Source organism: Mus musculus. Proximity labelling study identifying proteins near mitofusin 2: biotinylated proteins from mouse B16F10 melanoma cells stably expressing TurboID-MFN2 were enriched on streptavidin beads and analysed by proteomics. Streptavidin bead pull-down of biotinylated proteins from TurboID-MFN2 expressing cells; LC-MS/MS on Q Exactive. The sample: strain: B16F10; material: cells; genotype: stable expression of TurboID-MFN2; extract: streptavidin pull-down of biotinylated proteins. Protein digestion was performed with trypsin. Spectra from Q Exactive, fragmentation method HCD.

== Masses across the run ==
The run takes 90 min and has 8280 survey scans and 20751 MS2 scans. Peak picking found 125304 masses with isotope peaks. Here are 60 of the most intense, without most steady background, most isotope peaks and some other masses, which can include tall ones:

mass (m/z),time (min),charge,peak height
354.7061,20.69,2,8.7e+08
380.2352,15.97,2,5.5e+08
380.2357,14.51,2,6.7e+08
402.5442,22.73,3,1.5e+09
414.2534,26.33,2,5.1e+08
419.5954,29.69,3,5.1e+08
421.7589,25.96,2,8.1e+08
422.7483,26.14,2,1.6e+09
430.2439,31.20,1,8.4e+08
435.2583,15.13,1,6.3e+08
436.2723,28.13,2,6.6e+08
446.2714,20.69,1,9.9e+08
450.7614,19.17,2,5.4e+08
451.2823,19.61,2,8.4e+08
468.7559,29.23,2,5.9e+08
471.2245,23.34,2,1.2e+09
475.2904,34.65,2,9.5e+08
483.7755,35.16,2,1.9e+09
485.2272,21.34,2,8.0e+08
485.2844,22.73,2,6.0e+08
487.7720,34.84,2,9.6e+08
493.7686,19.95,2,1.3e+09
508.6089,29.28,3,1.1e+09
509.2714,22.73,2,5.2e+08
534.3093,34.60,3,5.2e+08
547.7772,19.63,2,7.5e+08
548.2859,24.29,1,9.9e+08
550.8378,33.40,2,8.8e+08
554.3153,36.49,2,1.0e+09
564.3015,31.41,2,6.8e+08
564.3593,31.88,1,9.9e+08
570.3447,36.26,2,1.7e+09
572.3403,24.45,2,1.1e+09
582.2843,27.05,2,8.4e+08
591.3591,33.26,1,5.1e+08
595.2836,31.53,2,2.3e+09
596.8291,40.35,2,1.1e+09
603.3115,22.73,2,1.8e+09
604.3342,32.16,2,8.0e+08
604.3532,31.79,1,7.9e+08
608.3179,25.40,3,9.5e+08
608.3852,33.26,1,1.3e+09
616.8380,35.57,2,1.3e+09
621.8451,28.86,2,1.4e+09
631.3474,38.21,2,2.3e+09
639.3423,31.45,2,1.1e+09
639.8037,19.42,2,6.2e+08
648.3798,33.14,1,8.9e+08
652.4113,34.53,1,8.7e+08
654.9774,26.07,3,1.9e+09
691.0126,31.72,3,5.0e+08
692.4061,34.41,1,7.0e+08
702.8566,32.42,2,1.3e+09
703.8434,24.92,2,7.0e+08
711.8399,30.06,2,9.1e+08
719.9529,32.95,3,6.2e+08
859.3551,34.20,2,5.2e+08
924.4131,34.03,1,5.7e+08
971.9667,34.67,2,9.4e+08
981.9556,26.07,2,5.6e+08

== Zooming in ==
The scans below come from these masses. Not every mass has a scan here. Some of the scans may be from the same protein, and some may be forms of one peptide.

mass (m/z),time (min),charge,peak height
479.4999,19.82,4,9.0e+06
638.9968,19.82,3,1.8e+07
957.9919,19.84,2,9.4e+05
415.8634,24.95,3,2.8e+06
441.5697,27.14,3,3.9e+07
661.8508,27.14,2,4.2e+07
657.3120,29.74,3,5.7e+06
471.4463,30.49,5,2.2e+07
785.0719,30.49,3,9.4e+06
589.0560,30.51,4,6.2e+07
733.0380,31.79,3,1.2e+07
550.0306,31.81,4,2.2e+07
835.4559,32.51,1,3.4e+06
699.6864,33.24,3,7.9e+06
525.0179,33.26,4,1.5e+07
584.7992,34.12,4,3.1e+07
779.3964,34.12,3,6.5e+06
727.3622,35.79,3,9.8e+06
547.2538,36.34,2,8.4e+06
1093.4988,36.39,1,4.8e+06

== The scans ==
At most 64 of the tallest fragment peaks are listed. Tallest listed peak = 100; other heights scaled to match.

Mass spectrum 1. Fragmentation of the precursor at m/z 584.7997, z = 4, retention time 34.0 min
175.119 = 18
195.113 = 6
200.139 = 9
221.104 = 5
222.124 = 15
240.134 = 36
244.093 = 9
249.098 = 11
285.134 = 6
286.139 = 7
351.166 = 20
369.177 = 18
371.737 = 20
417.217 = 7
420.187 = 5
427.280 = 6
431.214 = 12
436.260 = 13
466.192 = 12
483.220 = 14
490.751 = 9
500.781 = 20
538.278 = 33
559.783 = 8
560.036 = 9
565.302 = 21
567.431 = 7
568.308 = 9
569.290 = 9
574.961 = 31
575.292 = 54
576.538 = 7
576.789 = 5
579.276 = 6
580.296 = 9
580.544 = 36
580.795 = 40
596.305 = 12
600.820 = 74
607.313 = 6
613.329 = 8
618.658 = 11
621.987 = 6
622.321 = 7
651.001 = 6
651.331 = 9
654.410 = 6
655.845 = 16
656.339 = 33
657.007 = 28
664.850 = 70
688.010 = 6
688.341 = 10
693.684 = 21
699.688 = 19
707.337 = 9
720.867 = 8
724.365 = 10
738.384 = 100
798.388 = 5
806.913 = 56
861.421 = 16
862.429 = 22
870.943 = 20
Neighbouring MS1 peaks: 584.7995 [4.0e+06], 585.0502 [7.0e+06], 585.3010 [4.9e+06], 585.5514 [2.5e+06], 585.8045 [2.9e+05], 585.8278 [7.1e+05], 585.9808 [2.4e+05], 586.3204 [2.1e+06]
Putative IDs:
1. [-17.0265]-QKENIQHFQAEEEANLLRR (99%)
From: Serine/threonine-protein kinase TAO1 (Taok1, Q5F2E8)
Peak labels:
  738.384 y12^2
  600.820 y10^2
  664.850 y11^2
  806.913 y13^2
  580.795 precursor-NH3^4 iso1
  240.134 b2
  580.544 precursor-NH3^4
  656.339 y11-NH3^2
  538.278 y13^3
  862.429 y14-NH3^2
  565.302 y9^2
  371.737 y6^2
  351.166 b3-H2O
  870.943 y14^2
  500.781 y8^2
  699.688 y17^3
  369.177 b3
  175.119 y1
  655.845 y11-H2O^2
  861.421 b7
  222.124 b2-H2O
  483.220 b4
  436.260 y7^2
  431.214 b7^2
  596.305 b5
  466.192 b4-NH3
  618.658 y15^3
  724.365 b6
  568.308 a5
  244.093 internal-EN
  707.337 b6-NH3
  580.296 precursor-H2O^4
  579.276 b5-NH3
  654.410 y5-NH3
  427.280 y3-NH3
  285.134 internal-HF

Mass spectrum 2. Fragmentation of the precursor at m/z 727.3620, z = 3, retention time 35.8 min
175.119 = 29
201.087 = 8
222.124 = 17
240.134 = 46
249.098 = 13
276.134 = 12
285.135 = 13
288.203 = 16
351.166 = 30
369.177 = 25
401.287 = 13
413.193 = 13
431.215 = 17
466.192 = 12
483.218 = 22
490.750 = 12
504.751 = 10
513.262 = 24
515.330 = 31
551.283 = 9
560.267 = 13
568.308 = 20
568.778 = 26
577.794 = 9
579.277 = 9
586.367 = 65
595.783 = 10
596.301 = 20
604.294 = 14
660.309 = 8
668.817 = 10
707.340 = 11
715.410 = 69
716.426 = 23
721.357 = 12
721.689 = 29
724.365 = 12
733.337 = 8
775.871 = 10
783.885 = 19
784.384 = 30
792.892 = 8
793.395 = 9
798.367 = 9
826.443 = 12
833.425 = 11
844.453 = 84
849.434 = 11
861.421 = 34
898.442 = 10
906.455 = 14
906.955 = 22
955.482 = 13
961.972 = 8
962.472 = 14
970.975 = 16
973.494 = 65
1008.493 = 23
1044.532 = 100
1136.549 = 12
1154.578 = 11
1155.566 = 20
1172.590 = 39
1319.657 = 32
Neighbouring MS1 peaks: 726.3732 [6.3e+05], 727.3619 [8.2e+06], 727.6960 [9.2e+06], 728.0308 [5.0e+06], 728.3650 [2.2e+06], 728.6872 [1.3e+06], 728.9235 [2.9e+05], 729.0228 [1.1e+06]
Against scan 1, this peptide measures about 156.11 Da lighter. Recurring here: that scan's b2, b3, b4, b5, b6, b7, b7^2 and y1. Shifted by that mass, divided by the ion's charge: scan 1's y14^2 to 792.892 (y13^2 here).
Putative IDs:
1. [-17.0265]-QKENIQHFQAEEEANLLR (99%)
From: Serine/threonine-protein kinase TAO1 (Taok1, Q5F2E8)
Peak labels:
  1044.532 y9
  844.453 y7
  715.410 y6
  973.494 y8
  586.367 y5
  240.134 b2
  1172.590 y10
  861.421 b7
  1319.657 y11
  515.330 y4
  784.384 y13-NH3^2
  351.166 b3-H2O
  721.689 precursor-NH3^3
  175.119 y1
  568.778 b9^2
  369.177 b3
  1008.493 b8
  906.955 y15^2 iso1
  483.218 b4
  596.301 b5
  1155.566 y10-NH3
  568.308 a5
  783.885 y13-H2O^2
  222.124 b2-H2O
  431.215 b7^2
  970.975 y16^2
  288.203 y2
  962.472 y16-NH3^2
  604.294 b10^2
  906.455 y15^2
  401.287 y3
  413.193 internal-QHF
  560.267 b9-NH3^2
  955.482 y8-H2O
  285.135 internal-HF
  724.365 b6
  466.192 b4-NH3
  1136.549 b9
  721.357 precursor-H2O^3
  826.443 y7-H2O
  276.134 internal-FQ
  849.434 y14^2
  833.425 a7
  707.340 b6-NH3
  1154.578 y10-H2O
  595.783 b10-NH3^2
  504.751 b8^2
  668.817 b11^2
  577.794 y10-H2O^2
  793.395 y13^2 iso1
  579.277 b5-NH3
  733.337 b12^2
  961.972 y16-H2O^2
  660.309 b11-NH3^2
  792.892 y13^2
  201.087 internal-AE

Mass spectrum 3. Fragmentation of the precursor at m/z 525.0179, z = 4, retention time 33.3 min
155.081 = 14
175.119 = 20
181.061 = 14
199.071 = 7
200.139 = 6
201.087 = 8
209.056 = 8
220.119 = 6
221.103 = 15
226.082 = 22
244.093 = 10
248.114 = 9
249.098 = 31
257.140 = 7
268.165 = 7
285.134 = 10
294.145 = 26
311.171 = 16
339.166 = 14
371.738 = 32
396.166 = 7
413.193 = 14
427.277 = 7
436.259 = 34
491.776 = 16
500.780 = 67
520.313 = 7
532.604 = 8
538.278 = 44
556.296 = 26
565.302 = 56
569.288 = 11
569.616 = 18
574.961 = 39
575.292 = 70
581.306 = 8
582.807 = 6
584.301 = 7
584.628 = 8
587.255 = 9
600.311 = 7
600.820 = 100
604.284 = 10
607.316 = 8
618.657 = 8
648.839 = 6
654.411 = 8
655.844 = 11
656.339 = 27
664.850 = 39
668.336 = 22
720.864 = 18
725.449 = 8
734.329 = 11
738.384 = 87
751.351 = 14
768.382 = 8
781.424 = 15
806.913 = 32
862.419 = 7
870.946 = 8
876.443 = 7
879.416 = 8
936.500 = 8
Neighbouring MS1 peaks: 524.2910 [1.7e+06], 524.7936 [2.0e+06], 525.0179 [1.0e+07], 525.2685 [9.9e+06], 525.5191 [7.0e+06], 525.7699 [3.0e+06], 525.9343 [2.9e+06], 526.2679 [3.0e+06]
Against scan 1, the neutral mass is about 239.13 Da lighter. Recurring here: that scan's y9^2, y10^2, y11^2, y12^2, y13^2, y13^3, y14^2 and y15^3. Shifted by that mass: that scan's b4 to 244.093 (b2 here).
Putative IDs:
1. ENIQHFQAEEEANLLRR (99%)
From: Serine/threonine-protein kinase TAO1 (Taok1, Q5F2E8)
Peak labels:
  600.820 y10^2
  738.384 y12^2
  500.780 y8^2
  565.302 y9^2
  538.278 y13^3
  664.850 y11^2
  436.259 y7^2
  806.913 y13^2
  371.738 y6^2
  656.339 y11-NH3^2
  556.296 y9-H2O^2
  226.082 b2-H2O
  175.119 y1
  491.776 y8-H2O^2
  751.351 b6-H2O
  339.166 b3-H2O
  413.193 internal-QHF
  655.844 y11-H2O^2
  285.134 internal-HF
  604.284 b5-H2O
  244.093 b2
  618.657 y15^3
  725.449 y6-NH3
  879.416 b7-H2O
  870.946 y14^2
  654.411 y5-NH3
  201.087 internal-AE
  427.277 y3-NH3
  257.140 internal-HF-CO

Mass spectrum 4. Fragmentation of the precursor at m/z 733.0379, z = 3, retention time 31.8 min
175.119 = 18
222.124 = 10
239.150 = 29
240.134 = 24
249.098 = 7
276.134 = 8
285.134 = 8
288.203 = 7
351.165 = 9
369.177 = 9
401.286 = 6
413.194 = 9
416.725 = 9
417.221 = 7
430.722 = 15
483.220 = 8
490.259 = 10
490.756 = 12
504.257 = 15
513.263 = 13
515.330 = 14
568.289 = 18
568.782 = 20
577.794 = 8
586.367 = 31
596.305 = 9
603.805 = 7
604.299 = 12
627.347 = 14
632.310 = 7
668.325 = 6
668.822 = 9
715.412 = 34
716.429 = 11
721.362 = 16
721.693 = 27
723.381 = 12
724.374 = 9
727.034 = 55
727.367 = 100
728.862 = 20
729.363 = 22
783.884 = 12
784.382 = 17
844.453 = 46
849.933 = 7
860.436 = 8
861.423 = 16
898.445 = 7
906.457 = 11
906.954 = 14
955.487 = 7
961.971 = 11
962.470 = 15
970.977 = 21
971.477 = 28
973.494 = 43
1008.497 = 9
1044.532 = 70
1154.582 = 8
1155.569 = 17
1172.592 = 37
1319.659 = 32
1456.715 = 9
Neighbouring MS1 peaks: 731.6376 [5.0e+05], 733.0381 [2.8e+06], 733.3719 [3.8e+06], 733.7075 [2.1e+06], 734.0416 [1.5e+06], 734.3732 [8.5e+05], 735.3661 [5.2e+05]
Compared with scan 2, this peptide measures about 17.03 Da heavier. The peaks in common include scan 2's y6, y7, y8, y9, y10, y11, y15^2 and y16^2. Moved by the same mass, divided by the ion's charge: that scan's b8^2 to 513.263.
Putative IDs:
1. QKENIQHFQAEEEANLLR (99%)
From: Serine/threonine-protein kinase TAO1 (Taok1, Q5F2E8)
Peak labels:
  727.367 precursor-NH3^3
  1044.532 y9
  727.034 precursor-H2O^3
  844.453 y7
  973.494 y8
  1172.592 y10
  715.412 y6
  1319.659 y11
  586.367 y5
  239.150 b2-H2O
  971.477 y16^2 iso1
  240.134 b2-NH3
  729.363 y12^2 iso1
  970.977 y16^2
  728.862 y12^2
  568.782 b9-NH3^2
  175.119 y1
  568.289 b9-H2O^2
  784.382 y13-NH3^2
  1155.569 y10-NH3
  861.423 b7-NH3
  504.257 b8-H2O^2
  430.722 b7-H2O^2
  962.470 y16-NH3^2
  906.954 y15^2 iso1
  515.330 y4
  513.263 b8^2
  604.299 b10-NH3^2
  723.381 b6-H2O
  783.884 y13-H2O^2
  906.457 y15^2
  961.971 y16-H2O^2
  668.822 b11-NH3^2
  1456.715 y12
  1008.497 b8-NH3
  413.194 internal-QHF
  369.177 b3-NH3
  596.305 b5-NH3
  276.134 internal-FQ
  483.220 b4-NH3
  860.436 b7-H2O
  577.794 y10-H2O^2
  285.134 internal-HF
  1154.582 y10-H2O
  288.203 y2
  603.805 b10-H2O^2
  955.487 y8-H2O
  668.325 b11-H2O^2
  401.286 y3

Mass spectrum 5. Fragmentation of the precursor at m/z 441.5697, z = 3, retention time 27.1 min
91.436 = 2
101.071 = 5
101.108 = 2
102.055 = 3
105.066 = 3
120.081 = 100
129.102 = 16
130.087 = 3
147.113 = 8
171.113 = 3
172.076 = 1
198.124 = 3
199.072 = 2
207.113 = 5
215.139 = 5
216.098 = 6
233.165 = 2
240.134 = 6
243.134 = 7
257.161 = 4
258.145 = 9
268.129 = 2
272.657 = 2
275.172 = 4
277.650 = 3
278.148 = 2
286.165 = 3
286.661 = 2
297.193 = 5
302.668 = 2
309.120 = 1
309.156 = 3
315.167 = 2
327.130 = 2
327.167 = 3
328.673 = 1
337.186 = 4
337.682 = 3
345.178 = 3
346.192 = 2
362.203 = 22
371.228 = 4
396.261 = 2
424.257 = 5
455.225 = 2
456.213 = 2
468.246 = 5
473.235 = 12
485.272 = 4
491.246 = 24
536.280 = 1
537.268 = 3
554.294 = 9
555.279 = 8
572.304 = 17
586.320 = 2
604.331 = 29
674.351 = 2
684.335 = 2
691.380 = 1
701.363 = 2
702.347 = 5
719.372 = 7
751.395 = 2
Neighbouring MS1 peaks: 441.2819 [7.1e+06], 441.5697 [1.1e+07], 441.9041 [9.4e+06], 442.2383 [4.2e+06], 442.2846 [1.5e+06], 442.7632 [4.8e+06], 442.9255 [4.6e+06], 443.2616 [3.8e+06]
Putative IDs:
1. KELNSFLESQK (99%)
From: Serine/threonine-protein kinase TAO1 (Taok1, Q5F2E8)
Peak labels:
  120.081 imm(F)
  604.331 y5
  491.246 y4
  362.203 y3
  572.304 b5
  129.102 y1-H2O
  473.235 y4-H2O
  258.145 b2
  554.294 b5-H2O
  555.279 b5-NH3
  147.113 y1
  719.372 b6
  243.134 internal-EL
  216.098 internal-SQ
  240.134 b2-H2O
  468.246 b4-NH3
  101.071 imm(Q)
  215.139 internal-EL-CO
  702.347 b6-NH3
  371.228 b3
  485.272 b4
  275.172 y2
  257.161 y2-H2O
  277.650 b5-H2O^2
  345.178 y3-NH3
  130.087 y1-NH3
  102.055 imm(E)
  701.363 b6-H2O
  302.668 y5^2
  315.167 internal-LNS
  751.395 y6
  101.108 a1
  586.320 y5-H2O
  691.380 a6

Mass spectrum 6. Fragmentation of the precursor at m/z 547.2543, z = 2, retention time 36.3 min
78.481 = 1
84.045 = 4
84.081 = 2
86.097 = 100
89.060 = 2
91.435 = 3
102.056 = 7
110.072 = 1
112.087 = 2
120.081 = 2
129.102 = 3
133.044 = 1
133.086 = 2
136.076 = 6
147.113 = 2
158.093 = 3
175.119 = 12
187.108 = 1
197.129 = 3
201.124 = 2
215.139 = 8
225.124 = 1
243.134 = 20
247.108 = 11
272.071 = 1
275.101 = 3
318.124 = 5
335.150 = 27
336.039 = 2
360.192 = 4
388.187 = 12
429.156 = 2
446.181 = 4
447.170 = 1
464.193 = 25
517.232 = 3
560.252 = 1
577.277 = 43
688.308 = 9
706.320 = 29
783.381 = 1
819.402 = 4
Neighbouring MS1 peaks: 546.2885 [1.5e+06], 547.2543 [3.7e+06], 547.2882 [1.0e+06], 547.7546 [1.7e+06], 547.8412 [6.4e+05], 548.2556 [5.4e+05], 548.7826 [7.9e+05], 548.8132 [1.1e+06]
Putative IDs:
1. [-17.0265]-QYLELEC[+57.0215]R (99%)
From: Serine/threonine-protein kinase TAO1 (Taok1, Q5F2E8)
Peak labels:
  86.097 imm(L/I)
  577.277 y4
  706.320 y5
  335.150 y2
  464.193 y3
  243.134 internal-LE
  388.187 b3
  175.119 y1
  247.108 a2
  688.308 y5-H2O
  215.139 internal-LE-CO
  102.056 imm(E)
  136.076 imm(Y)
  318.124 y2-NH3
  360.192 a3
  84.045 a1
  446.181 y3-H2O
  819.402 y6
  517.232 b4
  158.093 y1-NH3
  275.101 b2
  112.087 imm(R-NH3)
  133.044 imm(C(cam))
  225.124 internal-LE-H2O
  447.170 y3-NH3
  560.252 y4-NH3

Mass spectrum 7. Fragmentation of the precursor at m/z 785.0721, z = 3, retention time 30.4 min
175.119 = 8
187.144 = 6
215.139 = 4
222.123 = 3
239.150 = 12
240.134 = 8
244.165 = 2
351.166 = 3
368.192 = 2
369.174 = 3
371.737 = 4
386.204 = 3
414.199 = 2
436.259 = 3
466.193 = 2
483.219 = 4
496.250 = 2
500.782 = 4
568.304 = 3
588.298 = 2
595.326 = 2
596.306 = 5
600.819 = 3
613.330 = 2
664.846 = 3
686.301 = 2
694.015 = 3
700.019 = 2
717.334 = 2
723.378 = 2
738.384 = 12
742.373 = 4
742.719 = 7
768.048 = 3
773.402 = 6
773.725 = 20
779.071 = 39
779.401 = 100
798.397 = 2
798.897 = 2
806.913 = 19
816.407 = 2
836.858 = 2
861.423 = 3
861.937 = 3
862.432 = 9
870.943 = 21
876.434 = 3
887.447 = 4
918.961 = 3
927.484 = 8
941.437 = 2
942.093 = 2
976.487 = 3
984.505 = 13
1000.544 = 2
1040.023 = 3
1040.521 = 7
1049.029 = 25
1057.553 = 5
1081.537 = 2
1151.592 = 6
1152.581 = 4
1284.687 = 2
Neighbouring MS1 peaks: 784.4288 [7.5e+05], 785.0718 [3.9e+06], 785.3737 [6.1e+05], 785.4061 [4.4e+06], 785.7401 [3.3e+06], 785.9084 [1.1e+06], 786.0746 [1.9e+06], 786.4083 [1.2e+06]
Against scan 1, this peptide measures about 17.02 Da heavier. Recurring here: scan 1's y6^2, y7^2, y8^2, y10^2, y11^2, y12^2, y13^2 and y14^2. Shifted by that mass: that scan's b3 to 386.204, b5 to 613.330.
Putative IDs:
1. QKENIQHFQAEEEANLLRR (99%)
From: Serine/threonine-protein kinase TAO1 (Taok1, Q5F2E8)
Peak labels:
  779.401 precursor-NH3^3
  779.071 precursor-H2O^3
  1049.029 y17^2
  870.943 y14^2
  806.913 y13^2
  984.505 y16^2
  239.150 b2-H2O
  738.384 y12^2
  862.432 y14-NH3^2
  240.134 b2-NH3
  175.119 y1
  927.484 y15^2
  1040.521 y17-NH3^2
  596.306 b5-NH3
  483.219 b4-NH3
  500.782 y8^2
  371.737 y6^2
  1040.023 y17-H2O^2
  386.204 b3
  369.174 b3-NH3
  436.259 y7^2
  664.846 y11^2
  600.819 y10^2
  861.423 b7-NH3
  861.937 y14-H2O^2
  798.897 y13-NH3^2 iso1
  1000.544 y8
  1081.537 b18-NH3^2
  368.192 b3-H2O
  798.397 y13-NH3^2
  613.330 b5
  723.378 b6-H2O

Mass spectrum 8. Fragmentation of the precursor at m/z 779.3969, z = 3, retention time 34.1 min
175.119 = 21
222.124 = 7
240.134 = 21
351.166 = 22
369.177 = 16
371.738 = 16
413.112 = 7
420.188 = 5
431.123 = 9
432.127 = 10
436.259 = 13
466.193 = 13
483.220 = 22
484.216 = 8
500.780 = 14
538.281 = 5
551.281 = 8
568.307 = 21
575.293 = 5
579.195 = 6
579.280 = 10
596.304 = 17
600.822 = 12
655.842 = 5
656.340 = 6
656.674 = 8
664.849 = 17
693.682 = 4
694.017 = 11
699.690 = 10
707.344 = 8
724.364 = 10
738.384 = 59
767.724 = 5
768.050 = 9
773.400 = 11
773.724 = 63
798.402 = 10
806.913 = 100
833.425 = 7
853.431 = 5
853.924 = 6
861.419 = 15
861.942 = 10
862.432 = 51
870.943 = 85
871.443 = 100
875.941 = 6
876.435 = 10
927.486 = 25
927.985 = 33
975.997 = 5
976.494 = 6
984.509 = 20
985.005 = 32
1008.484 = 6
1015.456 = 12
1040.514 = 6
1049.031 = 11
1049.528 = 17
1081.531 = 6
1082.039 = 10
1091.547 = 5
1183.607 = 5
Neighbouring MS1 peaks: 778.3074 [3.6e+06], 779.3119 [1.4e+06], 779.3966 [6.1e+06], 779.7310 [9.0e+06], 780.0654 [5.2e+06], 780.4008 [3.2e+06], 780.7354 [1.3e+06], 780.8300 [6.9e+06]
The same neutral mass as scan 1, at another charge and at about the same time. The peaks in common include that scan's y7^2, y8^2, y10^2, y11^2, y12^2, y13^2, y14^2 and y17^3.
Putative IDs:
1. [-17.0265]-QKENIQHFQAEEEANLLRR (99%)
From: Serine/threonine-protein kinase TAO1 (Taok1, Q5F2E8)
Peak labels:
  871.443 y14^2 iso1
  806.913 y13^2
  870.943 y14^2
  773.724 precursor-NH3^3
  738.384 y12^2
  862.432 y14-NH3^2
  927.985 y15^2 iso1
  985.005 y16^2 iso1
  927.486 y15^2
  351.166 b3-H2O
  483.220 b4
  568.307 a5
  175.119 y1
  240.134 b2
  984.509 y16^2
  596.304 b5
  1049.528 y17^2 iso1
  664.849 y11^2
  369.177 b3
  371.738 y6^2
  861.419 b7
  500.780 y8^2
  436.259 y7^2
  466.193 b4-NH3
  600.822 y10^2
  1049.031 y17^2
  773.400 precursor-H2O^3
  861.942 y14-H2O^2
  724.364 b6
  798.402 y13-NH3^2
  579.280 b5-NH3
  699.690 y17^3
  1082.039 b18^2 iso1
  656.674 y16^3
  222.124 b2-H2O
  833.425 a7
  656.340 y11-NH3^2
  976.494 y16-NH3^2 iso1
  1008.484 b8
  1040.514 y17-NH3^2
  1081.531 b18^2
  1183.607 y10-NH3
  655.842 y11-H2O^2
  975.997 y16-NH3^2

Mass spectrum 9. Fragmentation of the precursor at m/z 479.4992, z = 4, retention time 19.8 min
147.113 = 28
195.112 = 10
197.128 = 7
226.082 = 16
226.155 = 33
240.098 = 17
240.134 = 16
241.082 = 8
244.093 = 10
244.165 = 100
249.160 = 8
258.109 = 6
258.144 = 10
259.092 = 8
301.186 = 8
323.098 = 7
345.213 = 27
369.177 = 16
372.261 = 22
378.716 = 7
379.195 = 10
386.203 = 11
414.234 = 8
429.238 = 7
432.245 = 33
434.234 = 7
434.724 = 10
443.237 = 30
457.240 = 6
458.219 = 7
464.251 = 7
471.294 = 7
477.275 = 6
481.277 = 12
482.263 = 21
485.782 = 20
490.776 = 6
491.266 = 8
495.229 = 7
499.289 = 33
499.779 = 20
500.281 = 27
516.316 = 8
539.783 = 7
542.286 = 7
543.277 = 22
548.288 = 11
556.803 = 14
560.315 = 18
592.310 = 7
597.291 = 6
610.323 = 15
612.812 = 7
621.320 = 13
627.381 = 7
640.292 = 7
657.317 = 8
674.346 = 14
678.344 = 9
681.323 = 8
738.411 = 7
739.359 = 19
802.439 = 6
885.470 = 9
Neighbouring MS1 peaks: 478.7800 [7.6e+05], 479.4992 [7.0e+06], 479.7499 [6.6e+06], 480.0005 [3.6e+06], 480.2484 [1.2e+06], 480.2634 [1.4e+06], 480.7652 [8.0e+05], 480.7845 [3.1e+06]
Putative IDs:
1. KEQLKEELNENQSTPK (99%)
From: Serine/threonine-protein kinase TAO1 (Taok1, Q5F2E8)
Peak labels:
  244.165 y2
  226.155 y2-H2O
  499.289 b4
  432.245 y4
  443.237 b7^2
  147.113 y1
  345.213 y3
  543.277 y5-NH3
  482.263 b4-NH3
  499.779 b8^2
  240.098 internal-EQ-H2O
  226.082 internal-NE-H2O
  240.134 b2-H2O
  369.177 b3-NH3
  674.346 y6
  556.803 b9^2
  621.320 b10^2
  481.277 b4-H2O
  386.203 b3
  548.288 b9-NH3^2
  258.144 b2
  244.093 internal-NE
  434.724 b7-NH3^2
  678.344 b11^2
  885.470 b7
  414.234 y4-H2O
  657.317 y6-NH3
  491.266 b8-NH3^2
  259.092 internal-EE
  241.082 internal-EE-H2O
  612.812 b10-NH3^2
  627.381 b5
  471.294 a4
  738.411 b6-H2O
  378.716 b6^2
  434.234 b7-H2O^2
  258.109 internal-EQ
  490.776 b8-H2O^2

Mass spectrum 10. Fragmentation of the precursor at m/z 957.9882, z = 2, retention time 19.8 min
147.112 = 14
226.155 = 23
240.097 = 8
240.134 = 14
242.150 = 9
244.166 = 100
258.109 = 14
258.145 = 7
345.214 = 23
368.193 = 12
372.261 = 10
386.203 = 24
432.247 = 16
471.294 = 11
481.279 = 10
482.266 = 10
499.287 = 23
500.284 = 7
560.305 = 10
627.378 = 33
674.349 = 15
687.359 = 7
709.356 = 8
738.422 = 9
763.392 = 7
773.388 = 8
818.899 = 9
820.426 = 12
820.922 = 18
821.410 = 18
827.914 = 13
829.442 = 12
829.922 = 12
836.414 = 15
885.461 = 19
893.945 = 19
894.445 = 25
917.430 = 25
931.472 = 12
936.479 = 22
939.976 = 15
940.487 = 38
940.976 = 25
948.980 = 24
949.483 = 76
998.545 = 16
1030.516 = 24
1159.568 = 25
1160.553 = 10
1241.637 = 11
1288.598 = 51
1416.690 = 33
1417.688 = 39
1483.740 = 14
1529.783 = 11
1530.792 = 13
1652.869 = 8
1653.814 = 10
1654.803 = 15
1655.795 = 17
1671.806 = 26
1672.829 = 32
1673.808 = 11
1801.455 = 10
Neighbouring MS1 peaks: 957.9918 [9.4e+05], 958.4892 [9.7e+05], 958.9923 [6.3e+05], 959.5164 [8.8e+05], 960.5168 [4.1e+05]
Same neutral mass as scan 9, at another charge and at about the same time. The peaks in common include that scan's b4, b5, b7, y1, y2, y3, y4 and y6.
Putative IDs:
1. KEQLKEELNENQSTPK (99%)
From: Serine/threonine-protein kinase TAO1 (Taok1, Q5F2E8)
Peak labels:
  244.166 y2
  949.483 precursor-NH3^2
  1288.598 y11
  1417.688 y12 iso1
  1416.690 y12
  627.378 b5
  1671.806 b14
  917.430 y8
  894.445 y15^2 iso1
  1159.568 y10
  1030.516 y9
  948.980 precursor-H2O^2
  386.203 b3
  345.214 y3
  499.287 b4
  226.155 y2-H2O
  893.945 y15^2
  885.461 b7
  820.922 y14-H2O^2 iso1
  1655.795 b14-NH3 iso1
  432.247 y4
  998.545 b8
  836.414 b14^2
  674.349 y6
  1654.803 b14-NH3
  1483.740 b12
  258.109 internal-EQ
  147.112 y1
  240.134 b2-H2O
  1530.792 y13 iso1
  368.193 b3-H2O
  820.426 y14-H2O^2
  1241.637 b10
  1529.783 y13
  471.294 a4
  481.279 b4-H2O
  1653.814 b14-H2O
  482.266 b4-NH3
  560.305 y5
  242.150 internal-QL
  738.422 b6-H2O
  240.097 internal-EQ-H2O
  258.145 b2

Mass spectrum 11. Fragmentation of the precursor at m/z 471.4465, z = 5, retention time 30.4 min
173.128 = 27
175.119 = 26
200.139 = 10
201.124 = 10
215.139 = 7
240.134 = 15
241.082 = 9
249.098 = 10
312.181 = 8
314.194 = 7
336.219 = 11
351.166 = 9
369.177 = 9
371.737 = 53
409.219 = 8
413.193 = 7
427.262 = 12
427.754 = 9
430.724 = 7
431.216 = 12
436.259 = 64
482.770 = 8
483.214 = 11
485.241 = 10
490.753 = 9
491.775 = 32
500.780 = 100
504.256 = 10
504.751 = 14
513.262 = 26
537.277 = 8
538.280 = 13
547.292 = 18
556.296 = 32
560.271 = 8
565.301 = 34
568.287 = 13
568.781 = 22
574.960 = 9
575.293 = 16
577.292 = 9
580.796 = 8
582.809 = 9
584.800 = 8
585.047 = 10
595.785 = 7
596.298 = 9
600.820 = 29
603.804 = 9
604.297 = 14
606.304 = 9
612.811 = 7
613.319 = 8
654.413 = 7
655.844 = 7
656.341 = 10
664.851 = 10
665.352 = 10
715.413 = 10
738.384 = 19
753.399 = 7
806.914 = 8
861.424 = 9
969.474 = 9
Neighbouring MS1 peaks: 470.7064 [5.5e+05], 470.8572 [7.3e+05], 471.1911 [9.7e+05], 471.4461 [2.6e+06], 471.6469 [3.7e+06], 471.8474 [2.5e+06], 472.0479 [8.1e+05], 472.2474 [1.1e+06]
The same neutral mass as scan 7, in a different charge state and at about the same time. Recurring here: scan 7's y1, y6^2, y7^2, y8^2, y10^2, y11^2, y12^2 and y13^2.
Putative IDs:
1. QKENIQHFQAEEEANLLRR (99%)
From: Serine/threonine-protein kinase TAO1 (Taok1, Q5F2E8)
Peak labels:
  500.780 y8^2
  436.259 y7^2
  371.737 y6^2
  565.301 y9^2
  556.296 y9-H2O^2
  491.775 y8-H2O^2
  600.820 y10^2
  175.119 y1
  513.262 b8^2
  568.781 b9-NH3^2
  738.384 y12^2
  240.134 b2-NH3
  504.751 b8-NH3^2
  604.297 b10-NH3^2
  568.287 b9-H2O^2
  538.280 y13^3
  431.216 b7-NH3^2
  336.219 y5^2
  656.341 y11-NH3^2
  665.352 y11^2 iso1
  664.851 y11^2
  504.256 b8-H2O^2
  596.298 b5-NH3
  603.804 b10-H2O^2
  577.292 b9^2
  861.424 b7-NH3
  369.177 b3-NH3
  806.914 y13^2
  314.194 y2-NH3
  413.193 internal-QHF
  655.844 y11-H2O^2
  612.811 b10^2
  430.724 b7-H2O^2

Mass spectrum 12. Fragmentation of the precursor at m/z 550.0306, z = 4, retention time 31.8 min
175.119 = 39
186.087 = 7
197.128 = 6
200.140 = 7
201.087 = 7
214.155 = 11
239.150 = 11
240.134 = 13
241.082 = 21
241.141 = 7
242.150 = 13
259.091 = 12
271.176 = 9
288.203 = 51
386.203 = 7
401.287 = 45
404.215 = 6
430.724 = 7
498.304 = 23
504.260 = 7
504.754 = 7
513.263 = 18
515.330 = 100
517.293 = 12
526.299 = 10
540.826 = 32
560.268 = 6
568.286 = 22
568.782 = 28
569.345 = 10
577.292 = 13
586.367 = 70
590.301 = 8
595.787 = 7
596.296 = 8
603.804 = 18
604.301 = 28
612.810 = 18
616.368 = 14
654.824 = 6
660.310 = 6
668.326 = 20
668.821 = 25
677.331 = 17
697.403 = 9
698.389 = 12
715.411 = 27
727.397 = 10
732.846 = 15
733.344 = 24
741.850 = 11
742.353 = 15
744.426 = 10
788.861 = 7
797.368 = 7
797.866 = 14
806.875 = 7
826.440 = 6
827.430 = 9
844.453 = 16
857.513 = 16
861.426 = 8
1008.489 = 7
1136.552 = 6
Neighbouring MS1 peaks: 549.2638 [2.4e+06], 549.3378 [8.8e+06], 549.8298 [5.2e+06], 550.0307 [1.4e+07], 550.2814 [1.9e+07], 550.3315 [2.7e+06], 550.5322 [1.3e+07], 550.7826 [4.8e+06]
Same neutral mass as scan 4, in a different charge state and at about the same time. Recurring here: scan 4's b8^2, y1, y2, y3, y4, y5, y6 and y7.
Putative IDs:
1. QKENIQHFQAEEEANLLR (99%)
From: Serine/threonine-protein kinase TAO1 (Taok1, Q5F2E8)
Peak labels:
  515.330 y4
  586.367 y5
  288.203 y2
  401.287 y3
  175.119 y1
  604.301 b10-NH3^2
  568.782 b9-NH3^2
  715.411 y6
  668.821 b11-NH3^2
  733.344 b12-NH3^2
  498.304 y4-NH3
  568.286 b9-H2O^2
  241.082 internal-EE-H2O
  668.326 b11-H2O^2
  612.810 b10^2
  513.263 b8^2
  603.804 b10-H2O^2
  677.331 b11^2
  844.453 y7
  732.846 b12-H2O^2
  742.353 b12^2 iso1
  797.866 b13-NH3^2
  240.134 b2-NH3
  577.292 b9^2
  242.150 internal-IQ
  698.389 y6-NH3
  259.091 internal-EE
  239.150 b2-H2O
  741.850 b12^2
  214.155 internal-IQ-CO
  569.345 y5-NH3
  271.176 y2-NH3
  697.403 y6-H2O
  827.430 y7-NH3
  861.426 b7-NH3
  797.368 b13-H2O^2
  1008.489 b8-NH3
  430.724 b7-H2O^2
  386.203 b3
  504.754 b8-NH3^2
  201.087 internal-AE
  504.260 b8-H2O^2
  186.087 internal-AN
  826.440 y7-H2O
  1136.552 b9-NH3

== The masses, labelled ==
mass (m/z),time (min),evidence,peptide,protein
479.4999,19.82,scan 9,KEQLKEELNENQSTPK,Taok1
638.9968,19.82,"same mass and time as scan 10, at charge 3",KEQLKEELNENQSTPK,Taok1
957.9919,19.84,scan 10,KEQLKEELNENQSTPK,Taok1
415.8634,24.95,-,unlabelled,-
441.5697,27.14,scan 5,KELNSFLESQK,Taok1
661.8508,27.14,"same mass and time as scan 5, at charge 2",KELNSFLESQK,Taok1
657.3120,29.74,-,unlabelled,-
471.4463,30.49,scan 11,QKENIQHFQAEEEANLLRR,Taok1
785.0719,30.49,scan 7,QKENIQHFQAEEEANLLRR,Taok1
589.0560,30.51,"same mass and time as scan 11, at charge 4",QKENIQHFQAEEEANLLRR,Taok1
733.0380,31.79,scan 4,QKENIQHFQAEEEANLLR,Taok1
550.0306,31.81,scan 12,QKENIQHFQAEEEANLLR,Taok1
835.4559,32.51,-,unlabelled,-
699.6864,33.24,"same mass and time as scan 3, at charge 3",ENIQHFQAEEEANLLRR,Taok1
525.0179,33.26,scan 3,ENIQHFQAEEEANLLRR,Taok1
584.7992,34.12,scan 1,[-17.0265]-QKENIQHFQAEEEANLLRR,Taok1
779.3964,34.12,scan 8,[-17.0265]-QKENIQHFQAEEEANLLRR,Taok1
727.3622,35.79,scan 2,[-17.0265]-QKENIQHFQAEEEANLLR,Taok1
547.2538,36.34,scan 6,[-17.0265]-QYLELEC[+57.0215]R,Taok1
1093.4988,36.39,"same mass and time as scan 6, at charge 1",[-17.0265]-QYLELEC[+57.0215]R,Taok1

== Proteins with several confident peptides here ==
- Scans 1, 2, 3, 4, 5, 6, 7, 8, 9, 10, 11 and 12: 6 peptides of Serine/threonine-protein kinase TAO1 (Taok1, Q5F2E8). These scans cover residues 546-556, 563-578, 588-606 and 609-616 of its 1001 residues.